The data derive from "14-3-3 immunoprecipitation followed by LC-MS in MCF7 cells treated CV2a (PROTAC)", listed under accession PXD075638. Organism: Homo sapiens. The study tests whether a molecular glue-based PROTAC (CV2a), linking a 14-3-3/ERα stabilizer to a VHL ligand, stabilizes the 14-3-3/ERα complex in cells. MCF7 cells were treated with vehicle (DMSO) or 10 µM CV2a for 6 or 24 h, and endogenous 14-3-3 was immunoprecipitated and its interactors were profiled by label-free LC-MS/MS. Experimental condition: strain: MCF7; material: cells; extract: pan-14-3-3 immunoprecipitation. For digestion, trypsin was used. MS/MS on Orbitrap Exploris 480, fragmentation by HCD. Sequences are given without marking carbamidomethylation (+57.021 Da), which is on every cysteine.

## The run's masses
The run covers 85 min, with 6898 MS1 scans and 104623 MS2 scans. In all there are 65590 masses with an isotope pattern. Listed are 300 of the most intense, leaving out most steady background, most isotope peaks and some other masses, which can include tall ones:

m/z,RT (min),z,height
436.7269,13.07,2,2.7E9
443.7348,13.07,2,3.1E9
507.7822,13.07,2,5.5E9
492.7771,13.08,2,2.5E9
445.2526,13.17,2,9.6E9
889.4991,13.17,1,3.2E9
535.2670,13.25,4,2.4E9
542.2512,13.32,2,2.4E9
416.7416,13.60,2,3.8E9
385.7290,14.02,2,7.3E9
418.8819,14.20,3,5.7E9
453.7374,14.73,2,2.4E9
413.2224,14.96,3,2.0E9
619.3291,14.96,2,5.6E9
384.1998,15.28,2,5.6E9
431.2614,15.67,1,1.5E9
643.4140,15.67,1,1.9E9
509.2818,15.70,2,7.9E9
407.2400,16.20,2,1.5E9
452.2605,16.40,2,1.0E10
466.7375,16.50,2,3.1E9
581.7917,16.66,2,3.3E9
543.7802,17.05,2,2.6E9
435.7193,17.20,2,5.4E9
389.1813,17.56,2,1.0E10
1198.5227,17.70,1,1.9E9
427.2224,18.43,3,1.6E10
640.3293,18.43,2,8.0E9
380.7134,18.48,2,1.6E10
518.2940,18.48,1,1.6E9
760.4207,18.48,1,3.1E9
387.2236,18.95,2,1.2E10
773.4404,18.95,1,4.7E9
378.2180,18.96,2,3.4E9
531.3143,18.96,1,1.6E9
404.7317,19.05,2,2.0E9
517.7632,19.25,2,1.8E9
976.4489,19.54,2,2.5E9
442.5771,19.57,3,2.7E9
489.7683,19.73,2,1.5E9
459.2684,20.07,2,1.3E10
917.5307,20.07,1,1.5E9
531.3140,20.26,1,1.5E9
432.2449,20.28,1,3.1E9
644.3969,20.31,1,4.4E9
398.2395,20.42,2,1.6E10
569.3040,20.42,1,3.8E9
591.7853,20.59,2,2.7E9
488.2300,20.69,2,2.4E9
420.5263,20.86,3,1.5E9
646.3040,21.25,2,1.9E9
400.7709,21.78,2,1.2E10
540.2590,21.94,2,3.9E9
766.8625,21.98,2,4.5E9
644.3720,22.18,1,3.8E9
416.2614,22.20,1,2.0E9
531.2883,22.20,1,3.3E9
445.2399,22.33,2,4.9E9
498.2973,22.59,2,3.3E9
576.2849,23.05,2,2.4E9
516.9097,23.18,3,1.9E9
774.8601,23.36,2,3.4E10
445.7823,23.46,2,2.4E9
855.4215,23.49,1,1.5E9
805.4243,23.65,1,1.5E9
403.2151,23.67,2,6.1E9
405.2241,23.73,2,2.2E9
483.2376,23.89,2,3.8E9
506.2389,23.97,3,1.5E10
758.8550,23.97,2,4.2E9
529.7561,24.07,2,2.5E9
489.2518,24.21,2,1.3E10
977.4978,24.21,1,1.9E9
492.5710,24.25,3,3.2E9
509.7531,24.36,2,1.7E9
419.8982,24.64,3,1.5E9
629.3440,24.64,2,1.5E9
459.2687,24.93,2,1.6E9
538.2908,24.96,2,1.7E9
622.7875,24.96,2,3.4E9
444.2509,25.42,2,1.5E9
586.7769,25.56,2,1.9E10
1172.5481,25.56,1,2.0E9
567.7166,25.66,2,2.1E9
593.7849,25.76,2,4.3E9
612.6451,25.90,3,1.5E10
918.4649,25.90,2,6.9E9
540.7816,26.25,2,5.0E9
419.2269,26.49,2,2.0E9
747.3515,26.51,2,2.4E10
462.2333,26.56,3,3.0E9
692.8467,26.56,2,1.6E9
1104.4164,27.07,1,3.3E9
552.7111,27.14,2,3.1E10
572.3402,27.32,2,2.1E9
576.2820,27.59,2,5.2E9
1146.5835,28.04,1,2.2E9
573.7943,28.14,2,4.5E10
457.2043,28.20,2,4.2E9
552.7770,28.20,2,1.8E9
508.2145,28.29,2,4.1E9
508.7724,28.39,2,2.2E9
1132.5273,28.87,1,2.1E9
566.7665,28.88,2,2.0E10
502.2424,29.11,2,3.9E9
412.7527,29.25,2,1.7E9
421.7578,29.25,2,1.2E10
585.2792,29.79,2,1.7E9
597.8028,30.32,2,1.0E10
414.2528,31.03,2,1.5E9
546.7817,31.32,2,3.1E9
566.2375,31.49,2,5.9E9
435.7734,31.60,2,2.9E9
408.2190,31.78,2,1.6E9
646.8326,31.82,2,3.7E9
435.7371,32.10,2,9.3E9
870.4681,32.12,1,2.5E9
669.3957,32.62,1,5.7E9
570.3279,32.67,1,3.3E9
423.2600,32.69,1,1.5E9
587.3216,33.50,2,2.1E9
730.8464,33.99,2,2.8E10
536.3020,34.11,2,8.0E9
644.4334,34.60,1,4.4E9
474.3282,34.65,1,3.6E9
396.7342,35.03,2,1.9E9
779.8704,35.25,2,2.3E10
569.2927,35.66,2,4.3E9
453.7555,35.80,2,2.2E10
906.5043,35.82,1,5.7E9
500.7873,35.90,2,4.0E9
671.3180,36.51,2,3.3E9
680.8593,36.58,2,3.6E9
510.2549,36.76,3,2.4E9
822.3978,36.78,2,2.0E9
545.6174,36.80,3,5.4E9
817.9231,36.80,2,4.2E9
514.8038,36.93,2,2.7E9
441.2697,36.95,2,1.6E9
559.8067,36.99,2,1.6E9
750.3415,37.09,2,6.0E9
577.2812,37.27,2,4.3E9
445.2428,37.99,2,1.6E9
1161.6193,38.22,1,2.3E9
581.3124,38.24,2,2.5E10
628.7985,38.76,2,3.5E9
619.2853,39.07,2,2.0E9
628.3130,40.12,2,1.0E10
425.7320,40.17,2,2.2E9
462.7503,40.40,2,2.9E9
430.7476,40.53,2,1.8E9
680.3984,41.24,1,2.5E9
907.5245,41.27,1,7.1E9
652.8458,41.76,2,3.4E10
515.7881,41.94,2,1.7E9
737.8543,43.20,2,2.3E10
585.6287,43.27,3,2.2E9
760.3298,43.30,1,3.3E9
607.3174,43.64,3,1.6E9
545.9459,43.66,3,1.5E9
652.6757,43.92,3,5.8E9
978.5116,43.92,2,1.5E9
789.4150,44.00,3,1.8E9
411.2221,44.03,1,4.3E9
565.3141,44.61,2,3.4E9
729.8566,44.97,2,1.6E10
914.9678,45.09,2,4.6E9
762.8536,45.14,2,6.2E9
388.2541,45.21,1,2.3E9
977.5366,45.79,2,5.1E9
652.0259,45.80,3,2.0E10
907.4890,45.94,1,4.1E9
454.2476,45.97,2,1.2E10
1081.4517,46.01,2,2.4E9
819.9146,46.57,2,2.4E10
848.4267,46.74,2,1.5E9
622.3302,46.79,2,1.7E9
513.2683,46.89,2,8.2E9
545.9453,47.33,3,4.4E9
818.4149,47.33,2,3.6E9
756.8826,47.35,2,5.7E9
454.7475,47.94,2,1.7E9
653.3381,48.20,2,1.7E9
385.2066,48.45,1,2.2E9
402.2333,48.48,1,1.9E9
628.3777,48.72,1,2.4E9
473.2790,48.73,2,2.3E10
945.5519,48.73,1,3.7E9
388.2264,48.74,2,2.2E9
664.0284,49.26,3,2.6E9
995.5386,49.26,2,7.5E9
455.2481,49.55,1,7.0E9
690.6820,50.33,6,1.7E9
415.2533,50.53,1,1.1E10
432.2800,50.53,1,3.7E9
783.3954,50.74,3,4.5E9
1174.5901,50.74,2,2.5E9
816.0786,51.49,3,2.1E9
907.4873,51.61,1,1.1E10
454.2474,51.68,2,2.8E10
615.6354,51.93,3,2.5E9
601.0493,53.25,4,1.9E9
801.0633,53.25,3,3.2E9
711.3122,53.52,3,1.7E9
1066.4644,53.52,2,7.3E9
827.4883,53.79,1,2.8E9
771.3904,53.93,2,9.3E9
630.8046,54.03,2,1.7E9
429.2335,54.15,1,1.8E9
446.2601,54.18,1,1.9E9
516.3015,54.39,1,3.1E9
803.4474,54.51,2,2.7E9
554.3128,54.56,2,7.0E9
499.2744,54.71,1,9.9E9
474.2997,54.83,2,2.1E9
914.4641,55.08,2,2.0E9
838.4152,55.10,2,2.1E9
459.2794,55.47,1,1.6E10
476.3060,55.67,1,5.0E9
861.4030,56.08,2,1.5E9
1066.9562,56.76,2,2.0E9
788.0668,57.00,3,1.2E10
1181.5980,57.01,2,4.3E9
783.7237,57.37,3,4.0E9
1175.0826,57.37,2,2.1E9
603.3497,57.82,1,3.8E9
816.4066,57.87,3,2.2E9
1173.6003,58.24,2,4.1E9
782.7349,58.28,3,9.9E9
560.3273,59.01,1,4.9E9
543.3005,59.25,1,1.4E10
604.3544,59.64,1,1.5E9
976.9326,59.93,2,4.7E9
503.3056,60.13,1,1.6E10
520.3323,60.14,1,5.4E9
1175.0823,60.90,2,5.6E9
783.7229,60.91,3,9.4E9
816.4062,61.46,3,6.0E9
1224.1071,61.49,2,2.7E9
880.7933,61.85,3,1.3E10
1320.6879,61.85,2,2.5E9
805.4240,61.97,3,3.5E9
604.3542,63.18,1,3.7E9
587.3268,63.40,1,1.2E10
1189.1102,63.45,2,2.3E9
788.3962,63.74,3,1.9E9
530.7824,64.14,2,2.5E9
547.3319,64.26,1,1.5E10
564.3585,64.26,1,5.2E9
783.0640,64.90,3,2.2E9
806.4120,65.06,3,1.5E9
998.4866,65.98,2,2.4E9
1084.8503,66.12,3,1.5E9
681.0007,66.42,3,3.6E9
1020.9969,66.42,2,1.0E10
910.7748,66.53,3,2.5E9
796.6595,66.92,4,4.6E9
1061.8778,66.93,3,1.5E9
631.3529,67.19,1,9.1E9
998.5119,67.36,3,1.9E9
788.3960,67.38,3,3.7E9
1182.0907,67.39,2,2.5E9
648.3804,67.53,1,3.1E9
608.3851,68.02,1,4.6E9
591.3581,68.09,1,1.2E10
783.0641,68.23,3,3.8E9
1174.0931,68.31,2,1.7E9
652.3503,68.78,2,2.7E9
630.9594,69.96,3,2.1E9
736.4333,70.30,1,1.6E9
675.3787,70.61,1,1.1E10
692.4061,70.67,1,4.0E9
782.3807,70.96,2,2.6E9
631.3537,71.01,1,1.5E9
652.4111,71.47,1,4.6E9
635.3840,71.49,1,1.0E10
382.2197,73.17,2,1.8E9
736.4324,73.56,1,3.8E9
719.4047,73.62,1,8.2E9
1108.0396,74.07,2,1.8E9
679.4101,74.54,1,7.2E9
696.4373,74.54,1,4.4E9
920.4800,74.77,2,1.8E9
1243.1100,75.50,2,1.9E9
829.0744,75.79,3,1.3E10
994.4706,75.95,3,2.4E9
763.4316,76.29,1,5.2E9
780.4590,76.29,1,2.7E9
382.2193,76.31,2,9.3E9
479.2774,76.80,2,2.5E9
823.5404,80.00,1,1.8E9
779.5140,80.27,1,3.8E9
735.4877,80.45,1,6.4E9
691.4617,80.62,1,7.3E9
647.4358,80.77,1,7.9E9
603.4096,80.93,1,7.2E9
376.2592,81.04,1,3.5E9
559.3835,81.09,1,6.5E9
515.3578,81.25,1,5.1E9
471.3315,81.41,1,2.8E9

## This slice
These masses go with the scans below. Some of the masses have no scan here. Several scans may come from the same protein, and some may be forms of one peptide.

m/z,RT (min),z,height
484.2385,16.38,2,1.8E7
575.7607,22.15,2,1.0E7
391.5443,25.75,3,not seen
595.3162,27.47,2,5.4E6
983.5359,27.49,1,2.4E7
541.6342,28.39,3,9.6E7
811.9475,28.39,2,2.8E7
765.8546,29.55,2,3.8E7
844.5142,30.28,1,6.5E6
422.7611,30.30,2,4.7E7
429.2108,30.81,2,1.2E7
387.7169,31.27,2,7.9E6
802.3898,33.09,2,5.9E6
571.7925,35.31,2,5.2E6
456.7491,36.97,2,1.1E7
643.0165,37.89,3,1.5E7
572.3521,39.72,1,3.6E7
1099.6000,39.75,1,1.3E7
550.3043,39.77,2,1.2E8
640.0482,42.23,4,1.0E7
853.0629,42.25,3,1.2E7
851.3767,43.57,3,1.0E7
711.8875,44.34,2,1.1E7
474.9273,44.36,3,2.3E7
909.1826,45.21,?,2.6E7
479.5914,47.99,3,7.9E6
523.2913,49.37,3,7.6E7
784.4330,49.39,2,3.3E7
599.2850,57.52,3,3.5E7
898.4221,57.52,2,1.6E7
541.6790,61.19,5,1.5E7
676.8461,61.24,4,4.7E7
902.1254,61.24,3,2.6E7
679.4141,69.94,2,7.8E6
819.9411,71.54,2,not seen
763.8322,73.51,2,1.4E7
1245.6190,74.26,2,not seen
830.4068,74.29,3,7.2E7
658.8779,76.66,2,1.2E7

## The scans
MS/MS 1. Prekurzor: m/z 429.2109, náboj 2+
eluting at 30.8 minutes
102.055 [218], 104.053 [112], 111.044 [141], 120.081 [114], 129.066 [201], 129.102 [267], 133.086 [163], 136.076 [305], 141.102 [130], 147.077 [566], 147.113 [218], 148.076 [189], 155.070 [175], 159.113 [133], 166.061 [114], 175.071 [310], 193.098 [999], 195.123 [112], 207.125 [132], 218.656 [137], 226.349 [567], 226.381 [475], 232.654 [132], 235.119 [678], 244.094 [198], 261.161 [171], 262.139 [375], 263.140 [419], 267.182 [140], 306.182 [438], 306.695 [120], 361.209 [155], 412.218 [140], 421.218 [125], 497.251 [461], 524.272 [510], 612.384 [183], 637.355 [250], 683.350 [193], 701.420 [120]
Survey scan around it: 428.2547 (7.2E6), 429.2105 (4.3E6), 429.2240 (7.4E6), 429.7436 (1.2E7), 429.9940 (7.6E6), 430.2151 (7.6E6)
Ranking:
* SSSVPHPF | 50%
Assignments: 263.140: y2; 497.251: y4; 683.350: y6; 175.071: b2; 148.076: y1-H2O; 244.094: b3-H2O; 147.077: a2; 421.218: int SVPH; 120.081: immonium F

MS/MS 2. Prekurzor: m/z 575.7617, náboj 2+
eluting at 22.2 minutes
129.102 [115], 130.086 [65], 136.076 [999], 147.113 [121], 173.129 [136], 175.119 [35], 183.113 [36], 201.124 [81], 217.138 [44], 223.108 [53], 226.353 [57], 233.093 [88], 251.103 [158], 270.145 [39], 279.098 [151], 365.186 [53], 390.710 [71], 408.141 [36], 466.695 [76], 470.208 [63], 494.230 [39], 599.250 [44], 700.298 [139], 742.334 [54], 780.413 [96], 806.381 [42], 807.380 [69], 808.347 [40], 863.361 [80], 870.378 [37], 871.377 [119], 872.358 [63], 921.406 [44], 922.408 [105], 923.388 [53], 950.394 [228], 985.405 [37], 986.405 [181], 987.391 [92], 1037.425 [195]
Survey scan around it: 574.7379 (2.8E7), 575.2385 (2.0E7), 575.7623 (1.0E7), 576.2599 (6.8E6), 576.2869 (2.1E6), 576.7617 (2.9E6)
Ranking:
* LSSYTECYK | 90%
Assignments: 147.113: y1; 470.208: y3; 599.250: y4; 700.298: y5; 863.361: y6; 950.394: y7; 1037.425: y8; 201.124: b2; 129.102: y1-H2O; 130.086: y1-NH3; 466.695: y7-H2O^2+; 183.113: b2-H2O; 270.145: b3-H2O; 173.129: a2; 223.108: int SY-CO; 233.093: int SY-H2O; 251.103: int SY; 136.076: immonium Y

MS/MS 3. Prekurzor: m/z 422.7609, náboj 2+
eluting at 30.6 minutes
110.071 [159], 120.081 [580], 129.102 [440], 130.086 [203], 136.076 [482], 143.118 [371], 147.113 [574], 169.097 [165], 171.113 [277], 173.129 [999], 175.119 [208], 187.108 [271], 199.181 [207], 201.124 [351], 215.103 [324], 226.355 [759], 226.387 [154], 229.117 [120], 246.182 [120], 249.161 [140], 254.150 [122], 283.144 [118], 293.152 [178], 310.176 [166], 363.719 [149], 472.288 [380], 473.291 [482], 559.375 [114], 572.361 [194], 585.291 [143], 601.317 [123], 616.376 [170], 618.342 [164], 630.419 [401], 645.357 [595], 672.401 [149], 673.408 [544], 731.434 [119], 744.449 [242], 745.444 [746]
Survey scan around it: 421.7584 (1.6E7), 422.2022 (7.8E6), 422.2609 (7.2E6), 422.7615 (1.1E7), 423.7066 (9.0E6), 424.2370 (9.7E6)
Ranking:
* VDATIVVK | 99%
Assignments: 147.113: y1; 246.182: y2; 559.375: y5; 630.419: y6; 745.444: y7; 215.103: b2; 129.102: y1-H2O; 130.086: y1-NH3; 187.108: a2

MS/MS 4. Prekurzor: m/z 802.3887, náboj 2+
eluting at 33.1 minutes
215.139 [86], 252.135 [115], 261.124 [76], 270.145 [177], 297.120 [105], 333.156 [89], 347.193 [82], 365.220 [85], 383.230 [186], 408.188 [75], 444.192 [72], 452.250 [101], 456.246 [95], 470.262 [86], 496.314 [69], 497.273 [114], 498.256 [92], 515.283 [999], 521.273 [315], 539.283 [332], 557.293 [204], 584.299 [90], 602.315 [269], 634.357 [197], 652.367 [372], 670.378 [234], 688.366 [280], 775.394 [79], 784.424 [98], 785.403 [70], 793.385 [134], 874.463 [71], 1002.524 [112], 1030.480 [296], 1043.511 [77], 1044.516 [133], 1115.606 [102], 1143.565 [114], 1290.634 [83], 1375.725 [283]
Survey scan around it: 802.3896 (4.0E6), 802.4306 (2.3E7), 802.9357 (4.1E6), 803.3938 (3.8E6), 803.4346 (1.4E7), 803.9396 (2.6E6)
Ranking:
* QGQFLGSETSPAPER | 60%
Assignments: 1030.480: y10; 1143.565: y11; 1290.634: y12; 297.120: b3-NH3; 444.192: b4-NH3; 793.385: p-H2O^2+

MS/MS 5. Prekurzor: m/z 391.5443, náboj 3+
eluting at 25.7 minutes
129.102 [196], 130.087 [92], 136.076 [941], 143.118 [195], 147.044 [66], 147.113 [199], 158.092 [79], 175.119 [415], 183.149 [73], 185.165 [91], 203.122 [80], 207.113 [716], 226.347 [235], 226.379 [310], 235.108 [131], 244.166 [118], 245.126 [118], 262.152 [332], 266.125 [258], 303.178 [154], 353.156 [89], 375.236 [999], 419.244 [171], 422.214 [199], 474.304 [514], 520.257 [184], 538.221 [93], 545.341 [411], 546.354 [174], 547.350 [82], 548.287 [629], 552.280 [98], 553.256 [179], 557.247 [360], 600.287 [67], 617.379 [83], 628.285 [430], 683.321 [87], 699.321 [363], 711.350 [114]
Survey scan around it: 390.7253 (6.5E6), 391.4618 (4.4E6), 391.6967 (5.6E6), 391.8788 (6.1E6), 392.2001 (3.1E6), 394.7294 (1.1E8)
Ranking:
* HQSFGAAVLSR | 99%
Assignments: 175.119: y1; 262.152: y2; 375.236: y3; 474.304: y4; 545.341: y5; 266.125: b2; 353.156: b3; 557.247: b5; 628.285: b6; 699.321: b7; 158.092: y1-NH3; 245.126: y2-NH3; 600.287: a6; 207.113: int SF-CO; 235.108: int SF

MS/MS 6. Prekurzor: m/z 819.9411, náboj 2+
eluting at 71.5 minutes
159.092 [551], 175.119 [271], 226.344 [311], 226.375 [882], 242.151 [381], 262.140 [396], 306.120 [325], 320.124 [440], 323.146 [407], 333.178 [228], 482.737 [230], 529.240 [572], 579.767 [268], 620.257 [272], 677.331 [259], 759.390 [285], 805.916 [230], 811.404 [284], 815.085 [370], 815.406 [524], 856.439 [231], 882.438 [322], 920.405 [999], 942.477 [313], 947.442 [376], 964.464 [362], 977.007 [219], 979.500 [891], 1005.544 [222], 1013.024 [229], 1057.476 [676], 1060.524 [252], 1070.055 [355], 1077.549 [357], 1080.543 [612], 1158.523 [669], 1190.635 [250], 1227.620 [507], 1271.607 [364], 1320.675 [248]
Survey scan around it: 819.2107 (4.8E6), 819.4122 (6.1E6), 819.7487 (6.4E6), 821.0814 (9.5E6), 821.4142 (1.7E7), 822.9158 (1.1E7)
Ranking:
* AVLQFTPASWTYVR | 90%
Assignments: 175.119: y1; 811.404: y6; 882.438: y7; 979.500: y8; 1080.543: y9; 1227.620: y10; 159.092: immonium W

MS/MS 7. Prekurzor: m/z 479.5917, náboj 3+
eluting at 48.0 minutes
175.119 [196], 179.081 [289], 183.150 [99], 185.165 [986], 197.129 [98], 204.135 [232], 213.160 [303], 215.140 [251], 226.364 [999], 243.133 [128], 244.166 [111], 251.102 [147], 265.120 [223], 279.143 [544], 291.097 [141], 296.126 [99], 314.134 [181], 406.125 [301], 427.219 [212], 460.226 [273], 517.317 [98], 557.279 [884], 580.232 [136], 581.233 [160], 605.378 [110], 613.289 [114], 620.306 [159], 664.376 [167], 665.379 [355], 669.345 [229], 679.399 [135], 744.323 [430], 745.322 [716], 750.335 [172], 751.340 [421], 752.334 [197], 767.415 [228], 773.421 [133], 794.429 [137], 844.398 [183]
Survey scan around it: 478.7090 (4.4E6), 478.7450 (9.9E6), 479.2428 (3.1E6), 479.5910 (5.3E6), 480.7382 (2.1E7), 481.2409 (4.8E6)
Ranking:
* IEPSELPLPGGGNR via the M+1 peak | 90%
Assignments: 175.119: y1; 460.226: y5; 557.279: y6; 279.143: y6^2+; 767.415: y8; 243.133: b2; 427.219: b4; 669.345: b6; 215.140: a2; 296.126: int EPS-H2O; 314.134: int EPS

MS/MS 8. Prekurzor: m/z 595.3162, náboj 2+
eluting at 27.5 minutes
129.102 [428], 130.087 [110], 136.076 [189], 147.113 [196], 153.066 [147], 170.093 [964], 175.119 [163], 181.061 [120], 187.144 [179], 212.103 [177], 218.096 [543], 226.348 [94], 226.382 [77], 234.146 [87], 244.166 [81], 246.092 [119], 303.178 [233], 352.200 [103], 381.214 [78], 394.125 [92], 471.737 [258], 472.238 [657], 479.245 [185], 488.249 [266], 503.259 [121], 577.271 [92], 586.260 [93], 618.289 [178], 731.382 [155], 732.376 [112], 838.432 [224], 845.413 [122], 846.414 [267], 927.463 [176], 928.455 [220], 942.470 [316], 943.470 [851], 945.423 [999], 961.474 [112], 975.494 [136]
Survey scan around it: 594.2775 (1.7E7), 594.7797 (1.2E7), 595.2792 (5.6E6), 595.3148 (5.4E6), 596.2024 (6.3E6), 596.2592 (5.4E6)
Ranking:
* TLHTQLDFSK | 99%
Assignments: 147.113: y1; 234.146: y2; 381.214: y3; 838.432: y7; 975.494: y8; 488.249: y8^2+; 352.200: b3; 129.102: y1-H2O; 130.087: y1-NH3; 479.245: y8-H2O^2+; 187.144: a2

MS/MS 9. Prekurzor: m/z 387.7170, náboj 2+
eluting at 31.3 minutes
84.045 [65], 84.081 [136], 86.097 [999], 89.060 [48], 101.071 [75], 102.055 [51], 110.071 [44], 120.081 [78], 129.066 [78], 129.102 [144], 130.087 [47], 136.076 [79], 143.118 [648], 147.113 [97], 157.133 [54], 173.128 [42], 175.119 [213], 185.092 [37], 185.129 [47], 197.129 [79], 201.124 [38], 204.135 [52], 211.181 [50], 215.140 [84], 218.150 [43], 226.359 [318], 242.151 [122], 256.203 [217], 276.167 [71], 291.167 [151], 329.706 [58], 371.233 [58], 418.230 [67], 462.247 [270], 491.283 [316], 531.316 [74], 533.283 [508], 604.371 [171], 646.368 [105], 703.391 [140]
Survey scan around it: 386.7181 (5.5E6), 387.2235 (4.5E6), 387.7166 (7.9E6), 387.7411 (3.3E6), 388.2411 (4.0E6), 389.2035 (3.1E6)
Ranking:
* AGLAWTR | 99%
Assignments: 175.119: y1; 276.167: y2; 462.247: y3; 533.283: y4; 646.368: y5; 703.391: y6; 129.066: b2; 242.151: b3; 101.071: a2; 157.133: int LA-CO; 185.129: int LA; 86.097: immonium L/I

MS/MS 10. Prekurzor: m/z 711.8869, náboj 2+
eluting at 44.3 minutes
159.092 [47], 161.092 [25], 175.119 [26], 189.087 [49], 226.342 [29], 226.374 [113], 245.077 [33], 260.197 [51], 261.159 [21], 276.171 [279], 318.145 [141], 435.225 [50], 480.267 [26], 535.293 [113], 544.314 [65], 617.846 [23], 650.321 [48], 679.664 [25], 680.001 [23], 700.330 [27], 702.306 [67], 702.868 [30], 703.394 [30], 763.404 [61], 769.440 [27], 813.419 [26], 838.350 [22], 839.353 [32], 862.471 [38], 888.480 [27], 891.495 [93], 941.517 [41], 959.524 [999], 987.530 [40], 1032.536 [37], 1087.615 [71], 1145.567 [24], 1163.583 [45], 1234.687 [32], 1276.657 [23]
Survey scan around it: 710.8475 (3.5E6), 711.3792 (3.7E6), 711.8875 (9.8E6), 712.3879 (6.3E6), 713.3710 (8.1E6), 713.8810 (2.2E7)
Ranking:
* STFKPVIDGSMLK | 99%
Assignments: 260.197: y2; 535.293: y5; 650.321: y6; 763.404: y7; 862.471: y8; 959.524: y9; 480.267: y9^2+; 1087.615: y10; 544.314: y10^2+; 1234.687: y11; 617.846: y11^2+; 189.087: b2; 888.480: b8; 1032.536: b10; 1163.583: b11; 1276.657: b12; 941.517: y9-H2O; 318.145: b3-H2O; 1145.567: b11-H2O; 161.092: a2; 276.171: int FK

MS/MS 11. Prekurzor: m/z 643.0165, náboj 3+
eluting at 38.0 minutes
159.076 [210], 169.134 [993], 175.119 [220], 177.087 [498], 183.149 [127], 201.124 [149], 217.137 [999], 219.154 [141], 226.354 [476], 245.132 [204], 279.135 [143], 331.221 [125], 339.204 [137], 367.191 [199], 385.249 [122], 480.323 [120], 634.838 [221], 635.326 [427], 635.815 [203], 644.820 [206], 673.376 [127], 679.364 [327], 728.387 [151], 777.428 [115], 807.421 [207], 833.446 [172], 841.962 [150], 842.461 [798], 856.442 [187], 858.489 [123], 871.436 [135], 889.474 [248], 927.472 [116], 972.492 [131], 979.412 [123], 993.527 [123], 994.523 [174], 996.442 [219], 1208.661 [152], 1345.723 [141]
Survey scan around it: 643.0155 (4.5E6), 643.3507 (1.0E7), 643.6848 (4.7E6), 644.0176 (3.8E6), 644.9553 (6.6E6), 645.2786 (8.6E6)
Ranking:
* IMPIQHTLSVQSASSTVK | 60%
Assignments: 679.364: y7; 807.421: y8; 993.527: y10; 841.962: y16^2+; 245.132: b2; 889.474: y9-NH3; 833.446: y16-NH3^2+; 217.137: a2; 339.204: int PIQ

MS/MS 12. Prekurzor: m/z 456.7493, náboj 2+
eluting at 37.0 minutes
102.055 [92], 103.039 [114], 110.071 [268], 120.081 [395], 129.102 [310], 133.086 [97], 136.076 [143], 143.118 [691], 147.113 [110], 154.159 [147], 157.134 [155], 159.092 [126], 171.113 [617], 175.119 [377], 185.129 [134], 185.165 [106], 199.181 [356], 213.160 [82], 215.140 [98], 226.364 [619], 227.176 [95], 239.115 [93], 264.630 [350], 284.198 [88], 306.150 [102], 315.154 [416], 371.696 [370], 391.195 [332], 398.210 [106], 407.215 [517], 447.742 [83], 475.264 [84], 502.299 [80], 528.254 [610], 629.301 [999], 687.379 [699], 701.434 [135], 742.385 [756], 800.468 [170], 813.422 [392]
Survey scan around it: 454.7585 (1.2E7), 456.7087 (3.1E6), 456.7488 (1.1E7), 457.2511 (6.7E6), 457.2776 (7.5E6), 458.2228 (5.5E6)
Ranking:
* VALTHSER | 99%
Assignments: 175.119: y1; 391.195: y3; 528.254: y4; 264.630: y4^2+; 629.301: y5; 315.154: y5^2+; 742.385: y6; 371.696: y6^2+; 813.422: y7; 407.215: y7^2+; 171.113: b2; 284.198: b3; 306.150: y5-H2O^2+; 398.210: y7-H2O^2+; 143.118: a2; 447.742: p-H2O^2+; 157.134: int AL-CO; 185.129: int AL; 215.140: int LT; 239.115: int TH; 102.055: immonium E; 110.071: immonium H

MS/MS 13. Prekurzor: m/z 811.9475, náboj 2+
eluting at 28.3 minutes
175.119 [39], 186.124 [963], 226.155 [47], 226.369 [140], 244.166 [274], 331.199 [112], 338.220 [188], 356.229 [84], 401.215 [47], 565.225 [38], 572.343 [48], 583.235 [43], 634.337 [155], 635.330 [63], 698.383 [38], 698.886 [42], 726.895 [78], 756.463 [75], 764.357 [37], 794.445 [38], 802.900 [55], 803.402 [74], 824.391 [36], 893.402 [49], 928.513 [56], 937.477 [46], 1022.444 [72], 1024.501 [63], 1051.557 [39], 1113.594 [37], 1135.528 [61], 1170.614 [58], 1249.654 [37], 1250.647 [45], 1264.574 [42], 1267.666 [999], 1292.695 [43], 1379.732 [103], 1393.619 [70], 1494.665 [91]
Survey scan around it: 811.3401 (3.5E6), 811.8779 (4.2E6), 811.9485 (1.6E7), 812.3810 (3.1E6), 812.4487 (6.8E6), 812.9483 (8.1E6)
Ranking:
* GLGKPGGQGDAIQLSPK | 99%
Assignments: 244.166: y2; 331.199: y3; 572.343: y5; 756.463: y7; 928.513: y9; 1113.594: y11; 1170.614: y12; 1267.666: y13; 634.337: y13^2+; 698.383: y14^2+; 726.895: y15^2+; 356.229: b4; 1051.557: b12; 1292.695: b14; 1379.732: b15; 226.155: y2-H2O; 1249.654: y13-H2O; 1250.647: y13-NH3; 338.220: b4-H2O; 186.124: int GK; 698.886: y14^2+ isotope
Probably co-isolated: KTEELEEESFPER, charge 2, m/z 811.88; its peaks: 175.119: y1; 401.215: y3; 764.357: y6; 893.402: y7; 1022.444: y8; 1135.528: y9; 1264.574: y10; 1393.619: y11; 1494.665: y12

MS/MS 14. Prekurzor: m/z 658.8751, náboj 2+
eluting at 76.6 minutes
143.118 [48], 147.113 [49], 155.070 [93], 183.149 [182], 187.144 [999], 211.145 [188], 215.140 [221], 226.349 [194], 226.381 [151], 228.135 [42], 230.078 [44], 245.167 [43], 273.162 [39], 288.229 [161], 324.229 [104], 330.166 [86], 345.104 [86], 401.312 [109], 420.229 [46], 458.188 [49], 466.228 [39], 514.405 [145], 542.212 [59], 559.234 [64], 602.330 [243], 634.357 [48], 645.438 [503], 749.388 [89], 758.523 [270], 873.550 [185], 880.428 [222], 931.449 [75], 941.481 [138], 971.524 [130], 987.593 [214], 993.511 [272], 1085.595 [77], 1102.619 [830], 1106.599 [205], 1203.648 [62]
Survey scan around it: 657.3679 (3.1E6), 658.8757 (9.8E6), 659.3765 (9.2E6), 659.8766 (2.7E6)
Ranking:
* LPLLMDTLCLK | 90%
Assignments: 147.113: y1; 420.229: y3; 634.357: y5; 749.388: y6; 880.428: y7; 993.511: y8; 1106.599: y9; 1203.648: y10; 602.330: y10^2+; 211.145: b2; 324.229: b3; 183.149: a2; 330.166: int DTL

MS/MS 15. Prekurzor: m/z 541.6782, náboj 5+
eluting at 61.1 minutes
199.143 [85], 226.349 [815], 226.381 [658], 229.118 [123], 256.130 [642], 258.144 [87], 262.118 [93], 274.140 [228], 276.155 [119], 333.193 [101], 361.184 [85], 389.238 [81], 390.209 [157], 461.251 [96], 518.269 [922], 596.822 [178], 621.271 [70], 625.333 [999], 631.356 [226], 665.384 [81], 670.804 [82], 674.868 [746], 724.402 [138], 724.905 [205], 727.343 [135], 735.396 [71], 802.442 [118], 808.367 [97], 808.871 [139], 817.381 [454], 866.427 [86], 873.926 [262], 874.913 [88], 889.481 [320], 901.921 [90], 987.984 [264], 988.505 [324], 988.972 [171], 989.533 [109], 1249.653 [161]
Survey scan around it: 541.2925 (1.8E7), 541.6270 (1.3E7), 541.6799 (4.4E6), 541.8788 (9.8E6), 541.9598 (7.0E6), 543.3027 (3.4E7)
Ranking:
* ATVTQMEHHHLFSNILDVLGASQR | 85%
Assignments: 390.209: y3; 461.251: y4; 518.269: y5; 631.356: y6; 817.381: b14^2+; 873.926: b15^2+; 987.984: b17^2+; 808.367: b14-H2O^2+; 808.871: b14-NH3^2+

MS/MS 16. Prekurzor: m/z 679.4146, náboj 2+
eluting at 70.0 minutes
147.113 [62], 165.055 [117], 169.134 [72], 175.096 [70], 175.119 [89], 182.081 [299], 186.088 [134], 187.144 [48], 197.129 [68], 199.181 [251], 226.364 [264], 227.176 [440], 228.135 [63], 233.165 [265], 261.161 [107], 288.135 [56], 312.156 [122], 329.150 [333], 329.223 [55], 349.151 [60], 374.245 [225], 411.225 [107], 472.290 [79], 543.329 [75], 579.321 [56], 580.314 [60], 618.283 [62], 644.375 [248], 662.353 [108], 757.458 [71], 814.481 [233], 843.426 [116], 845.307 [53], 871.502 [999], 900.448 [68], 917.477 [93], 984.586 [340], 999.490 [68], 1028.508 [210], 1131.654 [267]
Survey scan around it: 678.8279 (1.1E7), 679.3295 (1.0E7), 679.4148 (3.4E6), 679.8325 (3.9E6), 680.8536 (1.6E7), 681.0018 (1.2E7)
Ranking:
* ILFIGGITAPTVR | 99%
Assignments: 175.119: y1; 472.290: y4; 543.329: y5; 644.375: y6; 757.458: y7; 814.481: y8; 871.502: y9; 984.586: y10; 1131.654: y11; 227.176: b2; 374.245: b3; 199.181: a2; 228.135: int IGG; 233.165: int LF-CO; 261.161: int LF

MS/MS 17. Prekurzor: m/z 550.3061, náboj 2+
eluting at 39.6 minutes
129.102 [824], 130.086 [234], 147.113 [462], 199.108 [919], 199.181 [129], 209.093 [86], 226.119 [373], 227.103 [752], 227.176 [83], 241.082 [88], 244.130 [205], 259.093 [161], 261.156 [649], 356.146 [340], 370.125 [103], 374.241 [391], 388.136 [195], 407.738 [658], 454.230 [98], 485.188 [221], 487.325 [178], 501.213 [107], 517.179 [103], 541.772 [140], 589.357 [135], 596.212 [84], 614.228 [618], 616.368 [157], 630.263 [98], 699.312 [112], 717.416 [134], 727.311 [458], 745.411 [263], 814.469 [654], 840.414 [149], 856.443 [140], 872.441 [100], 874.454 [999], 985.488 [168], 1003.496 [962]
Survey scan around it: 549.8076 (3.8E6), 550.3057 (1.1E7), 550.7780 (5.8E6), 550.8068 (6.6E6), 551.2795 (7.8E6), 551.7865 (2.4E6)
Ranking:
* GDLPQVEITK | 90%
Assignments: 147.113: y1; 589.357: y5; 717.416: y6; 814.469: y7; 407.738: y7^2+; 129.102: y1-H2O; 130.086: y1-NH3

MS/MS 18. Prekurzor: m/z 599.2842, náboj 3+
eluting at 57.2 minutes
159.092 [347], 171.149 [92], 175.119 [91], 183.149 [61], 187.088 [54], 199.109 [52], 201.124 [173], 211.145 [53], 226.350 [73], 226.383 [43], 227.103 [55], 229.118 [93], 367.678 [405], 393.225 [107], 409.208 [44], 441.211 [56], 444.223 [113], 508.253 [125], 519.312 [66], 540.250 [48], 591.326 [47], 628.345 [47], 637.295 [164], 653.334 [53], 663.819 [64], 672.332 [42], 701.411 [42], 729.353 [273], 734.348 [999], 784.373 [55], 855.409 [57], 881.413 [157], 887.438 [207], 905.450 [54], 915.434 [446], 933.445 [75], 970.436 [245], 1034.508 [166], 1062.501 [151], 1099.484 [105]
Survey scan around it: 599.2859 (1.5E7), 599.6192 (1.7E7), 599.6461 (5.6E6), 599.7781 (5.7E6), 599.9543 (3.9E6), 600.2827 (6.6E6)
Ranking:
* LRDGETGWFPEDFAR | 98%
Assignments: 175.119: y1; 393.225: y3; 508.253: y4; 637.295: y5; 734.348: y6; 367.678: y6^2+; 881.413: y7; 441.211: y7^2+; 672.332: b6; 729.353: b7; 915.434: b8; 1062.501: b9; 887.438: a8; 1034.508: a9; 199.109: int PE-CO; 227.103: int PE; 159.092: immonium W

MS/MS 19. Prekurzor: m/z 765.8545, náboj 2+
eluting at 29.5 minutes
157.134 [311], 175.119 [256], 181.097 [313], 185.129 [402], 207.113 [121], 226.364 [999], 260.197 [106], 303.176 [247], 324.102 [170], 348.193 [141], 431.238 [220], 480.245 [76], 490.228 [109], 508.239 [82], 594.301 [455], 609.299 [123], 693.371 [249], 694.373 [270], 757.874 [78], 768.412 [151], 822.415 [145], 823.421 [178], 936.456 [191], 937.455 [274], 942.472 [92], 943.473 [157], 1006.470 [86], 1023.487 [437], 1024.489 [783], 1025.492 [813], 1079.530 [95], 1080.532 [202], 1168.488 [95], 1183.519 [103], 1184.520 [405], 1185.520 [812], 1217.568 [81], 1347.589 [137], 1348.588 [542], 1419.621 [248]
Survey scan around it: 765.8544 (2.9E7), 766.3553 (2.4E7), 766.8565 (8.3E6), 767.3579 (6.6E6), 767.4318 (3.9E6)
Ranking:
* IAYCSNEVYQQR | 99%
Assignments: 175.119: y1; 303.176: y2; 431.238: y3; 594.301: y4; 693.371: y5; 822.415: y6; 936.456: y7; 1023.487: y8; 1183.519: y9; 185.129: b2; 348.193: b3; 1006.470: y8-NH3; 157.134: a2

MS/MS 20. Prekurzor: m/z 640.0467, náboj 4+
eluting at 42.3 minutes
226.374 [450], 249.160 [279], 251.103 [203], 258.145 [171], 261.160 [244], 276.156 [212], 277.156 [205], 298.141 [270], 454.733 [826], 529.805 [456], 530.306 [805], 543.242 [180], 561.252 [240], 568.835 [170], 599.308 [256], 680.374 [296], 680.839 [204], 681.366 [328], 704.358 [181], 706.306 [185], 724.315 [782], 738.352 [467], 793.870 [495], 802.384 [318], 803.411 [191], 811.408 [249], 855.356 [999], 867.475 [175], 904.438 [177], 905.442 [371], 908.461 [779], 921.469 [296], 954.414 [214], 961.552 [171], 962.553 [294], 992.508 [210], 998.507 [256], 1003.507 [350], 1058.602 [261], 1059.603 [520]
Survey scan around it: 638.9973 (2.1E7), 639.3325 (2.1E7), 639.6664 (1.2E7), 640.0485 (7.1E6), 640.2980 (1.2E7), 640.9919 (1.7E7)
Ranking:
* KSEESYMVQDYAQMNHIQVEK | 99%
Assignments: 276.156: y2; 867.475: y7; 998.507: y8; 599.308: y10^2+; 680.839: y11^2+; 738.352: y12^2+; 802.384: y13^2+; 561.252: b5; 724.315: b6; 855.356: b7; 954.414: b8; 258.145: y2-H2O; 793.870: y13-NH3^2+; 543.242: b5-H2O; 706.306: b6-H2O

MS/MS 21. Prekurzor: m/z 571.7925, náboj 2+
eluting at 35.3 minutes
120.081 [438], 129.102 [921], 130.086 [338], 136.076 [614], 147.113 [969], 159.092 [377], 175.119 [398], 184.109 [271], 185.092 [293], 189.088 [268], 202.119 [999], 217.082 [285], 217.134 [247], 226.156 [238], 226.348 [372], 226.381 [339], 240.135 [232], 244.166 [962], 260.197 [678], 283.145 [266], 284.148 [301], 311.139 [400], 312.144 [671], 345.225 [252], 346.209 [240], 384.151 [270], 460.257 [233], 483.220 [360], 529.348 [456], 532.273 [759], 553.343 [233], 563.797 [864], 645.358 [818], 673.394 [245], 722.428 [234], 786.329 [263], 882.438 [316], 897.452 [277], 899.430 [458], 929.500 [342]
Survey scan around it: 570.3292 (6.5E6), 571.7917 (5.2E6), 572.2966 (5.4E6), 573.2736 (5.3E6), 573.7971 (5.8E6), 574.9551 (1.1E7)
Ranking:
* SEGFHDILPK | 90%
Assignments: 147.113: y1; 244.166: y2; 722.428: y6; 217.082: b2; 899.430: b8; 129.102: y1-H2O; 130.086: y1-NH3; 226.156: y2-H2O; 189.088: a2; 120.081: immonium F

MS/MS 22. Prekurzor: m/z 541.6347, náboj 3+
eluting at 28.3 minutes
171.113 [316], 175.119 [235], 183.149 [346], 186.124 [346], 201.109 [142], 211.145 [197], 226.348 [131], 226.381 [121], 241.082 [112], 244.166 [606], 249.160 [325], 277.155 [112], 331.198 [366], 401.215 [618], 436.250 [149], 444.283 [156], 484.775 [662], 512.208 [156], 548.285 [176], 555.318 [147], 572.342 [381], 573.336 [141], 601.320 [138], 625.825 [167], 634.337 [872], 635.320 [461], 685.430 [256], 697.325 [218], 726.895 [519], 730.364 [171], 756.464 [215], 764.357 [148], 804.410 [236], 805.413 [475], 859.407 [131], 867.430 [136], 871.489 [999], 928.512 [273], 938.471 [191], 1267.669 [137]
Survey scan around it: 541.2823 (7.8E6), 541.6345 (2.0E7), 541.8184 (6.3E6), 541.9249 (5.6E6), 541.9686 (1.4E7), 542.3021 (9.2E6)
Same neutral mass as scan 13, in a different charge state and at about the same time. Shared peaks include scan 13's y2, y3, y5, y7, y9, y13, y13^2+ and y15^2+.
Ranking:
* GLGKPGGQGDAIQLSPK | 99%
Assignments: 244.166: y2; 331.198: y3; 444.283: y4; 572.342: y5; 685.430: y6; 756.464: y7; 871.489: y8; 436.250: y8^2+; 928.512: y9; 1267.669: y13; 634.337: y13^2+; 726.895: y15^2+; 171.113: b2; 867.430: b10; 938.471: b11; 555.318: y5-NH3; 625.825: y13-NH3^2+; 186.124: int GK; 512.208: int PGGQGD
Probably co-isolated: KTEELEEESFPER, charge 3, m/z 541.59; its peaks: 175.119: y1; 401.215: y3; 548.285: y4; 601.320: b5; 635.320: y5; 730.364: b6; 764.357: y6; 859.407: b7

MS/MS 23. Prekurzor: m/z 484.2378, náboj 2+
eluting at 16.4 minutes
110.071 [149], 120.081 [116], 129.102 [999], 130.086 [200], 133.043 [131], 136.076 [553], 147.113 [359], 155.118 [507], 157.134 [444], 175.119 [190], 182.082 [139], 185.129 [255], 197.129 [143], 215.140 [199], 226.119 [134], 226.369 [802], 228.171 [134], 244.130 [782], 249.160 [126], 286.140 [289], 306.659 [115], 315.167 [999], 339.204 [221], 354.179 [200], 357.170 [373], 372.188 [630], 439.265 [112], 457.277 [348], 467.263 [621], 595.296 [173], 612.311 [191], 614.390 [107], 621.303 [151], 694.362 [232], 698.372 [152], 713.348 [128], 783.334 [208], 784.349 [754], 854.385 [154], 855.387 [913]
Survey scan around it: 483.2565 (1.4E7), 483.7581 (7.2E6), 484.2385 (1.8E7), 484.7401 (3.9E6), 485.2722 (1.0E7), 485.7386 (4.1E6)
Ranking:
* IASRPTCY | 45%
Assignments: 182.082: y1; 783.334: y6; 854.385: y7; 185.129: b2; 157.134: a2; 133.043: immonium C(cam); 136.076: immonium Y

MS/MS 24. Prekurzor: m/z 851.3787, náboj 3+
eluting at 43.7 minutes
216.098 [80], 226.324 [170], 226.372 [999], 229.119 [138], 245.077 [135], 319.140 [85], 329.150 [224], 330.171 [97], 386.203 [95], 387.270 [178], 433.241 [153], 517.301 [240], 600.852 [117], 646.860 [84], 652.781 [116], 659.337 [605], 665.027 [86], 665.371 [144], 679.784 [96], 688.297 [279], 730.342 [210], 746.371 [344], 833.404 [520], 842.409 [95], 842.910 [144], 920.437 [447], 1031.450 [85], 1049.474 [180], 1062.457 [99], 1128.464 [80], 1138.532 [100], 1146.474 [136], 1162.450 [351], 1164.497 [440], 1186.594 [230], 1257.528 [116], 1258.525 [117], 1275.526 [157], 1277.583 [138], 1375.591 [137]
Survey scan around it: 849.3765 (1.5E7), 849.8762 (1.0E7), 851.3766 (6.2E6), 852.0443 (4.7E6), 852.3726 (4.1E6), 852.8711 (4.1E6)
Ranking:
* GLNTSQESDDDILDESSSPEGTQK | 90%
Assignments: 433.241: y4; 659.337: y6; 330.171: y6^2+; 746.371: y7; 833.404: y8; 920.437: y9; 1049.474: y10; 1164.497: y11; 1277.583: y12; 386.203: b4; 730.342: b7; 1162.450: b11; 1275.526: b12; 1031.450: y10-H2O; 1257.528: b12-H2O; 216.098: int NT; 229.119: int DI; 245.077: int DE; 1258.525: b12-H2O isotope

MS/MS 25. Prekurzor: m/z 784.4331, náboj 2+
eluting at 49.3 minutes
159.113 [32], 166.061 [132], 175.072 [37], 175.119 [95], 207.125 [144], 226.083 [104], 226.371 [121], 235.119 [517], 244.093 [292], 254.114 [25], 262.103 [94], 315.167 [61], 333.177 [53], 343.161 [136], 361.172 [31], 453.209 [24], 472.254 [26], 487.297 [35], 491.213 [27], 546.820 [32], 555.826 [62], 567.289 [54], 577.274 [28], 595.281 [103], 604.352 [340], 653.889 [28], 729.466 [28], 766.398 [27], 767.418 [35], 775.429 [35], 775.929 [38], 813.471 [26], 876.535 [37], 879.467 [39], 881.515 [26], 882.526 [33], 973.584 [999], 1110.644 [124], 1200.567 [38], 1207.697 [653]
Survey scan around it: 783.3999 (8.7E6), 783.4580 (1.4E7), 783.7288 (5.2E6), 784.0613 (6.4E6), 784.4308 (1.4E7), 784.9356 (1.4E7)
Ranking:
* SSSVPHPFQVTLLR | 99%
Assignments: 175.119: y1; 729.466: y6; 876.535: y7; 973.584: y8; 487.297: y8^2+; 1110.644: y9; 555.826: y9^2+; 1207.697: y10; 604.352: y10^2+; 653.889: y11^2+; 175.072: b2; 262.103: b3; 361.172: b4; 595.281: b6; 546.820: y9-H2O^2+; 244.093: b3-H2O; 343.161: b4-H2O; 577.274: b6-H2O; 333.177: a4; 567.289: a6; 775.429: p-H2O^2+; 775.929: p-NH3^2+; 207.125: int PH-CO; 235.119: int PH; 472.254: int PFQV

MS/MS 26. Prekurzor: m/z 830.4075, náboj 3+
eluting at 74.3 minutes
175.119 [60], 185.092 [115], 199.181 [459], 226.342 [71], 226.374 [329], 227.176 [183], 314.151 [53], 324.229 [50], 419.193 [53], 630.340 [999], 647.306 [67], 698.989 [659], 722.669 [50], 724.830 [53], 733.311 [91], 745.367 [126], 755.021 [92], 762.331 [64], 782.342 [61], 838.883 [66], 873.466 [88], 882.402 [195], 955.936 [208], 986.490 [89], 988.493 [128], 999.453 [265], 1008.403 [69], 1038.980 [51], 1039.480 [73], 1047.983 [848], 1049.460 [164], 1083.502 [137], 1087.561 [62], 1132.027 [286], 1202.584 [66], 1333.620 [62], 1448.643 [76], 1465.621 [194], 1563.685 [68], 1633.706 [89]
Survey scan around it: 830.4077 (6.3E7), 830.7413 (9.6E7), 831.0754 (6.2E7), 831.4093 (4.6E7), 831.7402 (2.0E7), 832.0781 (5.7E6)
Ranking:
* LLPAPSFSLDDMDVDKDPGGMLR | 99%
Assignments: 175.119: y1; 630.340: y6; 745.367: y7; 873.466: y8; 988.493: y9; 1087.561: y10; 1202.584: y11; 1333.620: y12; 1448.643: y13; 724.830: y13^2+; 1563.685: y14; 782.342: y14^2+; 838.883: y15^2+; 882.402: y16^2+; 955.936: y17^2+; 999.453: y18^2+; 1047.983: y19^2+; 1083.502: y20^2+; 722.669: y20^3+; 1132.027: y21^2+; 755.021: y21^3+; 227.176: b2; 324.229: b3; 1038.980: y19-H2O^2+; 1039.480: y19-NH3^2+; 199.181: a2; 185.092: int PS; 419.193: int PSFS; 647.306: int PSFSLD

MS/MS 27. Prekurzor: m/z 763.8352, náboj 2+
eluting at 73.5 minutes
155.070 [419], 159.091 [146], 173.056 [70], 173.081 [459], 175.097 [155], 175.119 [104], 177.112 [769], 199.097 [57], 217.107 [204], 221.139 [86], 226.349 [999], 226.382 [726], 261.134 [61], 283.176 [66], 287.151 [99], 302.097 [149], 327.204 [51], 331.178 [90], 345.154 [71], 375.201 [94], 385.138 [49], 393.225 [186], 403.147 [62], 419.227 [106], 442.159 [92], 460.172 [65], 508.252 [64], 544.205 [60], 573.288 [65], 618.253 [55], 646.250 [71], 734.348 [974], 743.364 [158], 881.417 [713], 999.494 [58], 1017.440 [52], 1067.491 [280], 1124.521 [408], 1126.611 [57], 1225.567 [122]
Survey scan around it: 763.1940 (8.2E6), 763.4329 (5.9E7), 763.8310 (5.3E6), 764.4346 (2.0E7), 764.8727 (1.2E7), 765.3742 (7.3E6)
Relative to scan 18, the neutral mass is about 269.17 Da lighter. The peaks in common include that scan's y1, y3, y4, y6 and y7. Shifted by that mass: scan 18's b6 to 403.147 (b4 here), b7 to 460.172 (b5 here), b8 to 646.250 (b6 here).
Ranking:
* DGETGWFPEDFAR | 99%
Assignments: 175.119: y1; 393.225: y3; 508.252: y4; 734.348: y6; 881.417: y7; 1067.491: y8; 1124.521: y9; 1225.567: y10; 173.056: b2; 302.097: b3; 403.147: b4; 460.172: b5; 646.250: b6; 385.138: b4-H2O; 442.159: b5-H2O; 618.253: a6; 345.154: int TGW; 159.091: immonium W

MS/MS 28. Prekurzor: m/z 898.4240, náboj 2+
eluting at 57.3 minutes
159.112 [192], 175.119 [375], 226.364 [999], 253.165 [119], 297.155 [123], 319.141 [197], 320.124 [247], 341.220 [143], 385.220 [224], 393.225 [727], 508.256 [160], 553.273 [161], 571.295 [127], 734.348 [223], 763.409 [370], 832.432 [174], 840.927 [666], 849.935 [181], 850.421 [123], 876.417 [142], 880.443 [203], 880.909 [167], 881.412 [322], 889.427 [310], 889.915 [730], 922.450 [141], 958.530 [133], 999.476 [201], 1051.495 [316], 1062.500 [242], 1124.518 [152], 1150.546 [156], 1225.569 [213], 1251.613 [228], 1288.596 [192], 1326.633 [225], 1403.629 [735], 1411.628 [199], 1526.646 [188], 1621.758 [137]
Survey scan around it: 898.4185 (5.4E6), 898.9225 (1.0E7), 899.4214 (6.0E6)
Same neutral mass as scan 18, at another charge and at about the same time. Recurring here: scan 18's b9, y1, y3, y4, y6 and y7.
Ranking:
* LRDGETGWFPEDFAR | 99%
Assignments: 175.119: y1; 393.225: y3; 508.256: y4; 734.348: y6; 881.412: y7; 1124.518: y9; 1225.569: y10; 1411.628: y12; 1526.646: y13; 385.220: b3; 1062.500: b9; 1288.596: b11; 1403.629: b12; 253.165: b2-NH3; 553.273: b5-H2O; 889.427: p-H2O^2+; 889.915: p-NH3^2+

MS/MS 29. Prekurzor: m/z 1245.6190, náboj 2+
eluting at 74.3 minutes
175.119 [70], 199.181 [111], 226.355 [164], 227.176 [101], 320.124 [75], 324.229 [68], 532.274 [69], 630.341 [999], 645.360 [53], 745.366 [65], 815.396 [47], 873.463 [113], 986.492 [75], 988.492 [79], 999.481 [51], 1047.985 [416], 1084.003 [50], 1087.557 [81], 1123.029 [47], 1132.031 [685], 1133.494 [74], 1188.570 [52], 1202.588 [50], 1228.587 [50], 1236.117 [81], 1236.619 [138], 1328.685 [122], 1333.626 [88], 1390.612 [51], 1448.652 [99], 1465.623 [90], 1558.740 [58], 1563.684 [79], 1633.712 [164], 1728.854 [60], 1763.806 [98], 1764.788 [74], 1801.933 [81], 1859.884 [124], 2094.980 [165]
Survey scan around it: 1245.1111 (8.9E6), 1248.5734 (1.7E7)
Ranking:
* LLPAPSFSLDDMDVDKDPGGMLR via the M+1 peak | 90%
Assignments: 175.119: y1; 630.341: y6; 745.366: y7; 873.463: y8; 988.492: y9; 1087.557: y10; 1202.588: y11; 1333.626: y12; 1448.652: y13; 1563.684: y14; 1763.806: y16; 2094.980: y19; 1047.985: y19^2+; 1132.031: y21^2+; 1188.570: y22^2+; 227.176: b2; 324.229: b3; 1859.884: b17; 1123.029: y21-H2O^2+; 199.181: a2; 1236.117: p-H2O^2+; 532.274: int PSFSL; 1236.619: p-H2O^2+ isotope

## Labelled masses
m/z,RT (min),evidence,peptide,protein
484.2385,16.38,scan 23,IASRPTCY (only a guess),"ARHGEF16, if the peptide is right"
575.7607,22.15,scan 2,LSSYTECYK,MAP7D3
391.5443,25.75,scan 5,HQSFGAAVLSR,ARHGEF16
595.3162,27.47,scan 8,TLHTQLDFSK,ARHGEF16
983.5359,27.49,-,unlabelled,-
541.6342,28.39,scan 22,GLGKPGGQGDAIQLSPK,ARHGEF16
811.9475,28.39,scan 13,GLGKPGGQGDAIQLSPK,ARHGEF16
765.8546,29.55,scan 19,IAYCSNEVYQQR,ARHGEF16
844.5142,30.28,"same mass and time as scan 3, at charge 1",VDATIVVK,ARHGEF16
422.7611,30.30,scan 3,VDATIVVK,ARHGEF16
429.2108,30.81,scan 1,SSSVPHPF (only a guess),"ARHGEF16, if the peptide is right"
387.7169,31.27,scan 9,AGLAWTR,ITPKB
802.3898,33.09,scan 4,QGQFLGSETSPAPER (uncertain),"ITPKB, if the peptide is right"
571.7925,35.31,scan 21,SEGFHDILPK,MAP7D3
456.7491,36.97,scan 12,VALTHSER,ARHGEF16
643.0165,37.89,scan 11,IMPIQHTLSVQSASSTVK (uncertain),"MAP7D3, if the peptide is right"
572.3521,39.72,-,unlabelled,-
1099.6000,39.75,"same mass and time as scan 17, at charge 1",GDLPQVEITK,ARHGEF16
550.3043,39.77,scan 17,GDLPQVEITK,ARHGEF16
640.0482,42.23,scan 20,KSEESYMVQDYAQMNHIQVEK,ARHGEF16
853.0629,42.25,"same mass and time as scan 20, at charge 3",KSEESYMVQDYAQMNHIQVEK,ARHGEF16
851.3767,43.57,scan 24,GLNTSQESDDDILDESSSPEGTQK,ARHGEF16
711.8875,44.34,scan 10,STFKPVIDGSMLK,MAP7D3
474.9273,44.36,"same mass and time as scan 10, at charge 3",STFKPVIDGSMLK,MAP7D3
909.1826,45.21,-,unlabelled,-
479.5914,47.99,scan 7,IEPSELPLPGGGNR via the M+1 peak,ARHGEF16
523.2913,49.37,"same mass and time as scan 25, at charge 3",SSSVPHPFQVTLLR,ARHGEF16
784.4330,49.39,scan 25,SSSVPHPFQVTLLR,ARHGEF16
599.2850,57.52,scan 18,LRDGETGWFPEDFAR,ARHGEF16
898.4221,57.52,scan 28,LRDGETGWFPEDFAR,ARHGEF16
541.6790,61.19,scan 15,ATVTQMEHHHLFSNILDVLGASQR,ARHGEF16
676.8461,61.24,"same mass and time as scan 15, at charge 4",ATVTQMEHHHLFSNILDVLGASQR,ARHGEF16
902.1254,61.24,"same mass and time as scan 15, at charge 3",ATVTQMEHHHLFSNILDVLGASQR,ARHGEF16
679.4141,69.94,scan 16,ILFIGGITAPTVR,PTDSS1
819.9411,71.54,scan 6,AVLQFTPASWTYVR,PTDSS1
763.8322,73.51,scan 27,DGETGWFPEDFAR,ARHGEF16
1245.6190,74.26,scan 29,LLPAPSFSLDDMDVDKDPGGMLR via the M+1 peak,ARHGEF16
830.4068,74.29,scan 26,LLPAPSFSLDDMDVDKDPGGMLR,ARHGEF16
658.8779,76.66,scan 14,LPLLMDTLCLK,ARHGEF16

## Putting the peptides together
- Scans 2, 10 and 21: 3 peptides of MAP7 domain-containing protein 3 (MAP7D3, Q8IWC1). These scans cover residues 52-64, 488-496 and 860-869 of its 876 residues. Scan 11 may belong here too.
- Scans 3, 5, 7, 8, 12, 13, 14, 15, 17, 18, 19, 20, 22, 24, 25, 26, 27, 28 and 29: 16 peptides of Rho guanine nucleotide exchange factor 16 (ARHGEF16, Q5VV41). These scans cover residues 105-115, 124-146, 160-176, 223-254, 318-341, 375-386, 430-440, 480-489, 541-589, 613-620, 629-638 and 671-685 of its 709 residues. Scans 1 and 23 may belong here too.
- Scans 6 and 16: 2 peptides of Phosphatidylserine synthase 1 (PTDSS1, P48651). These scans cover residues 263-276 and 324-336 of its 473 residues.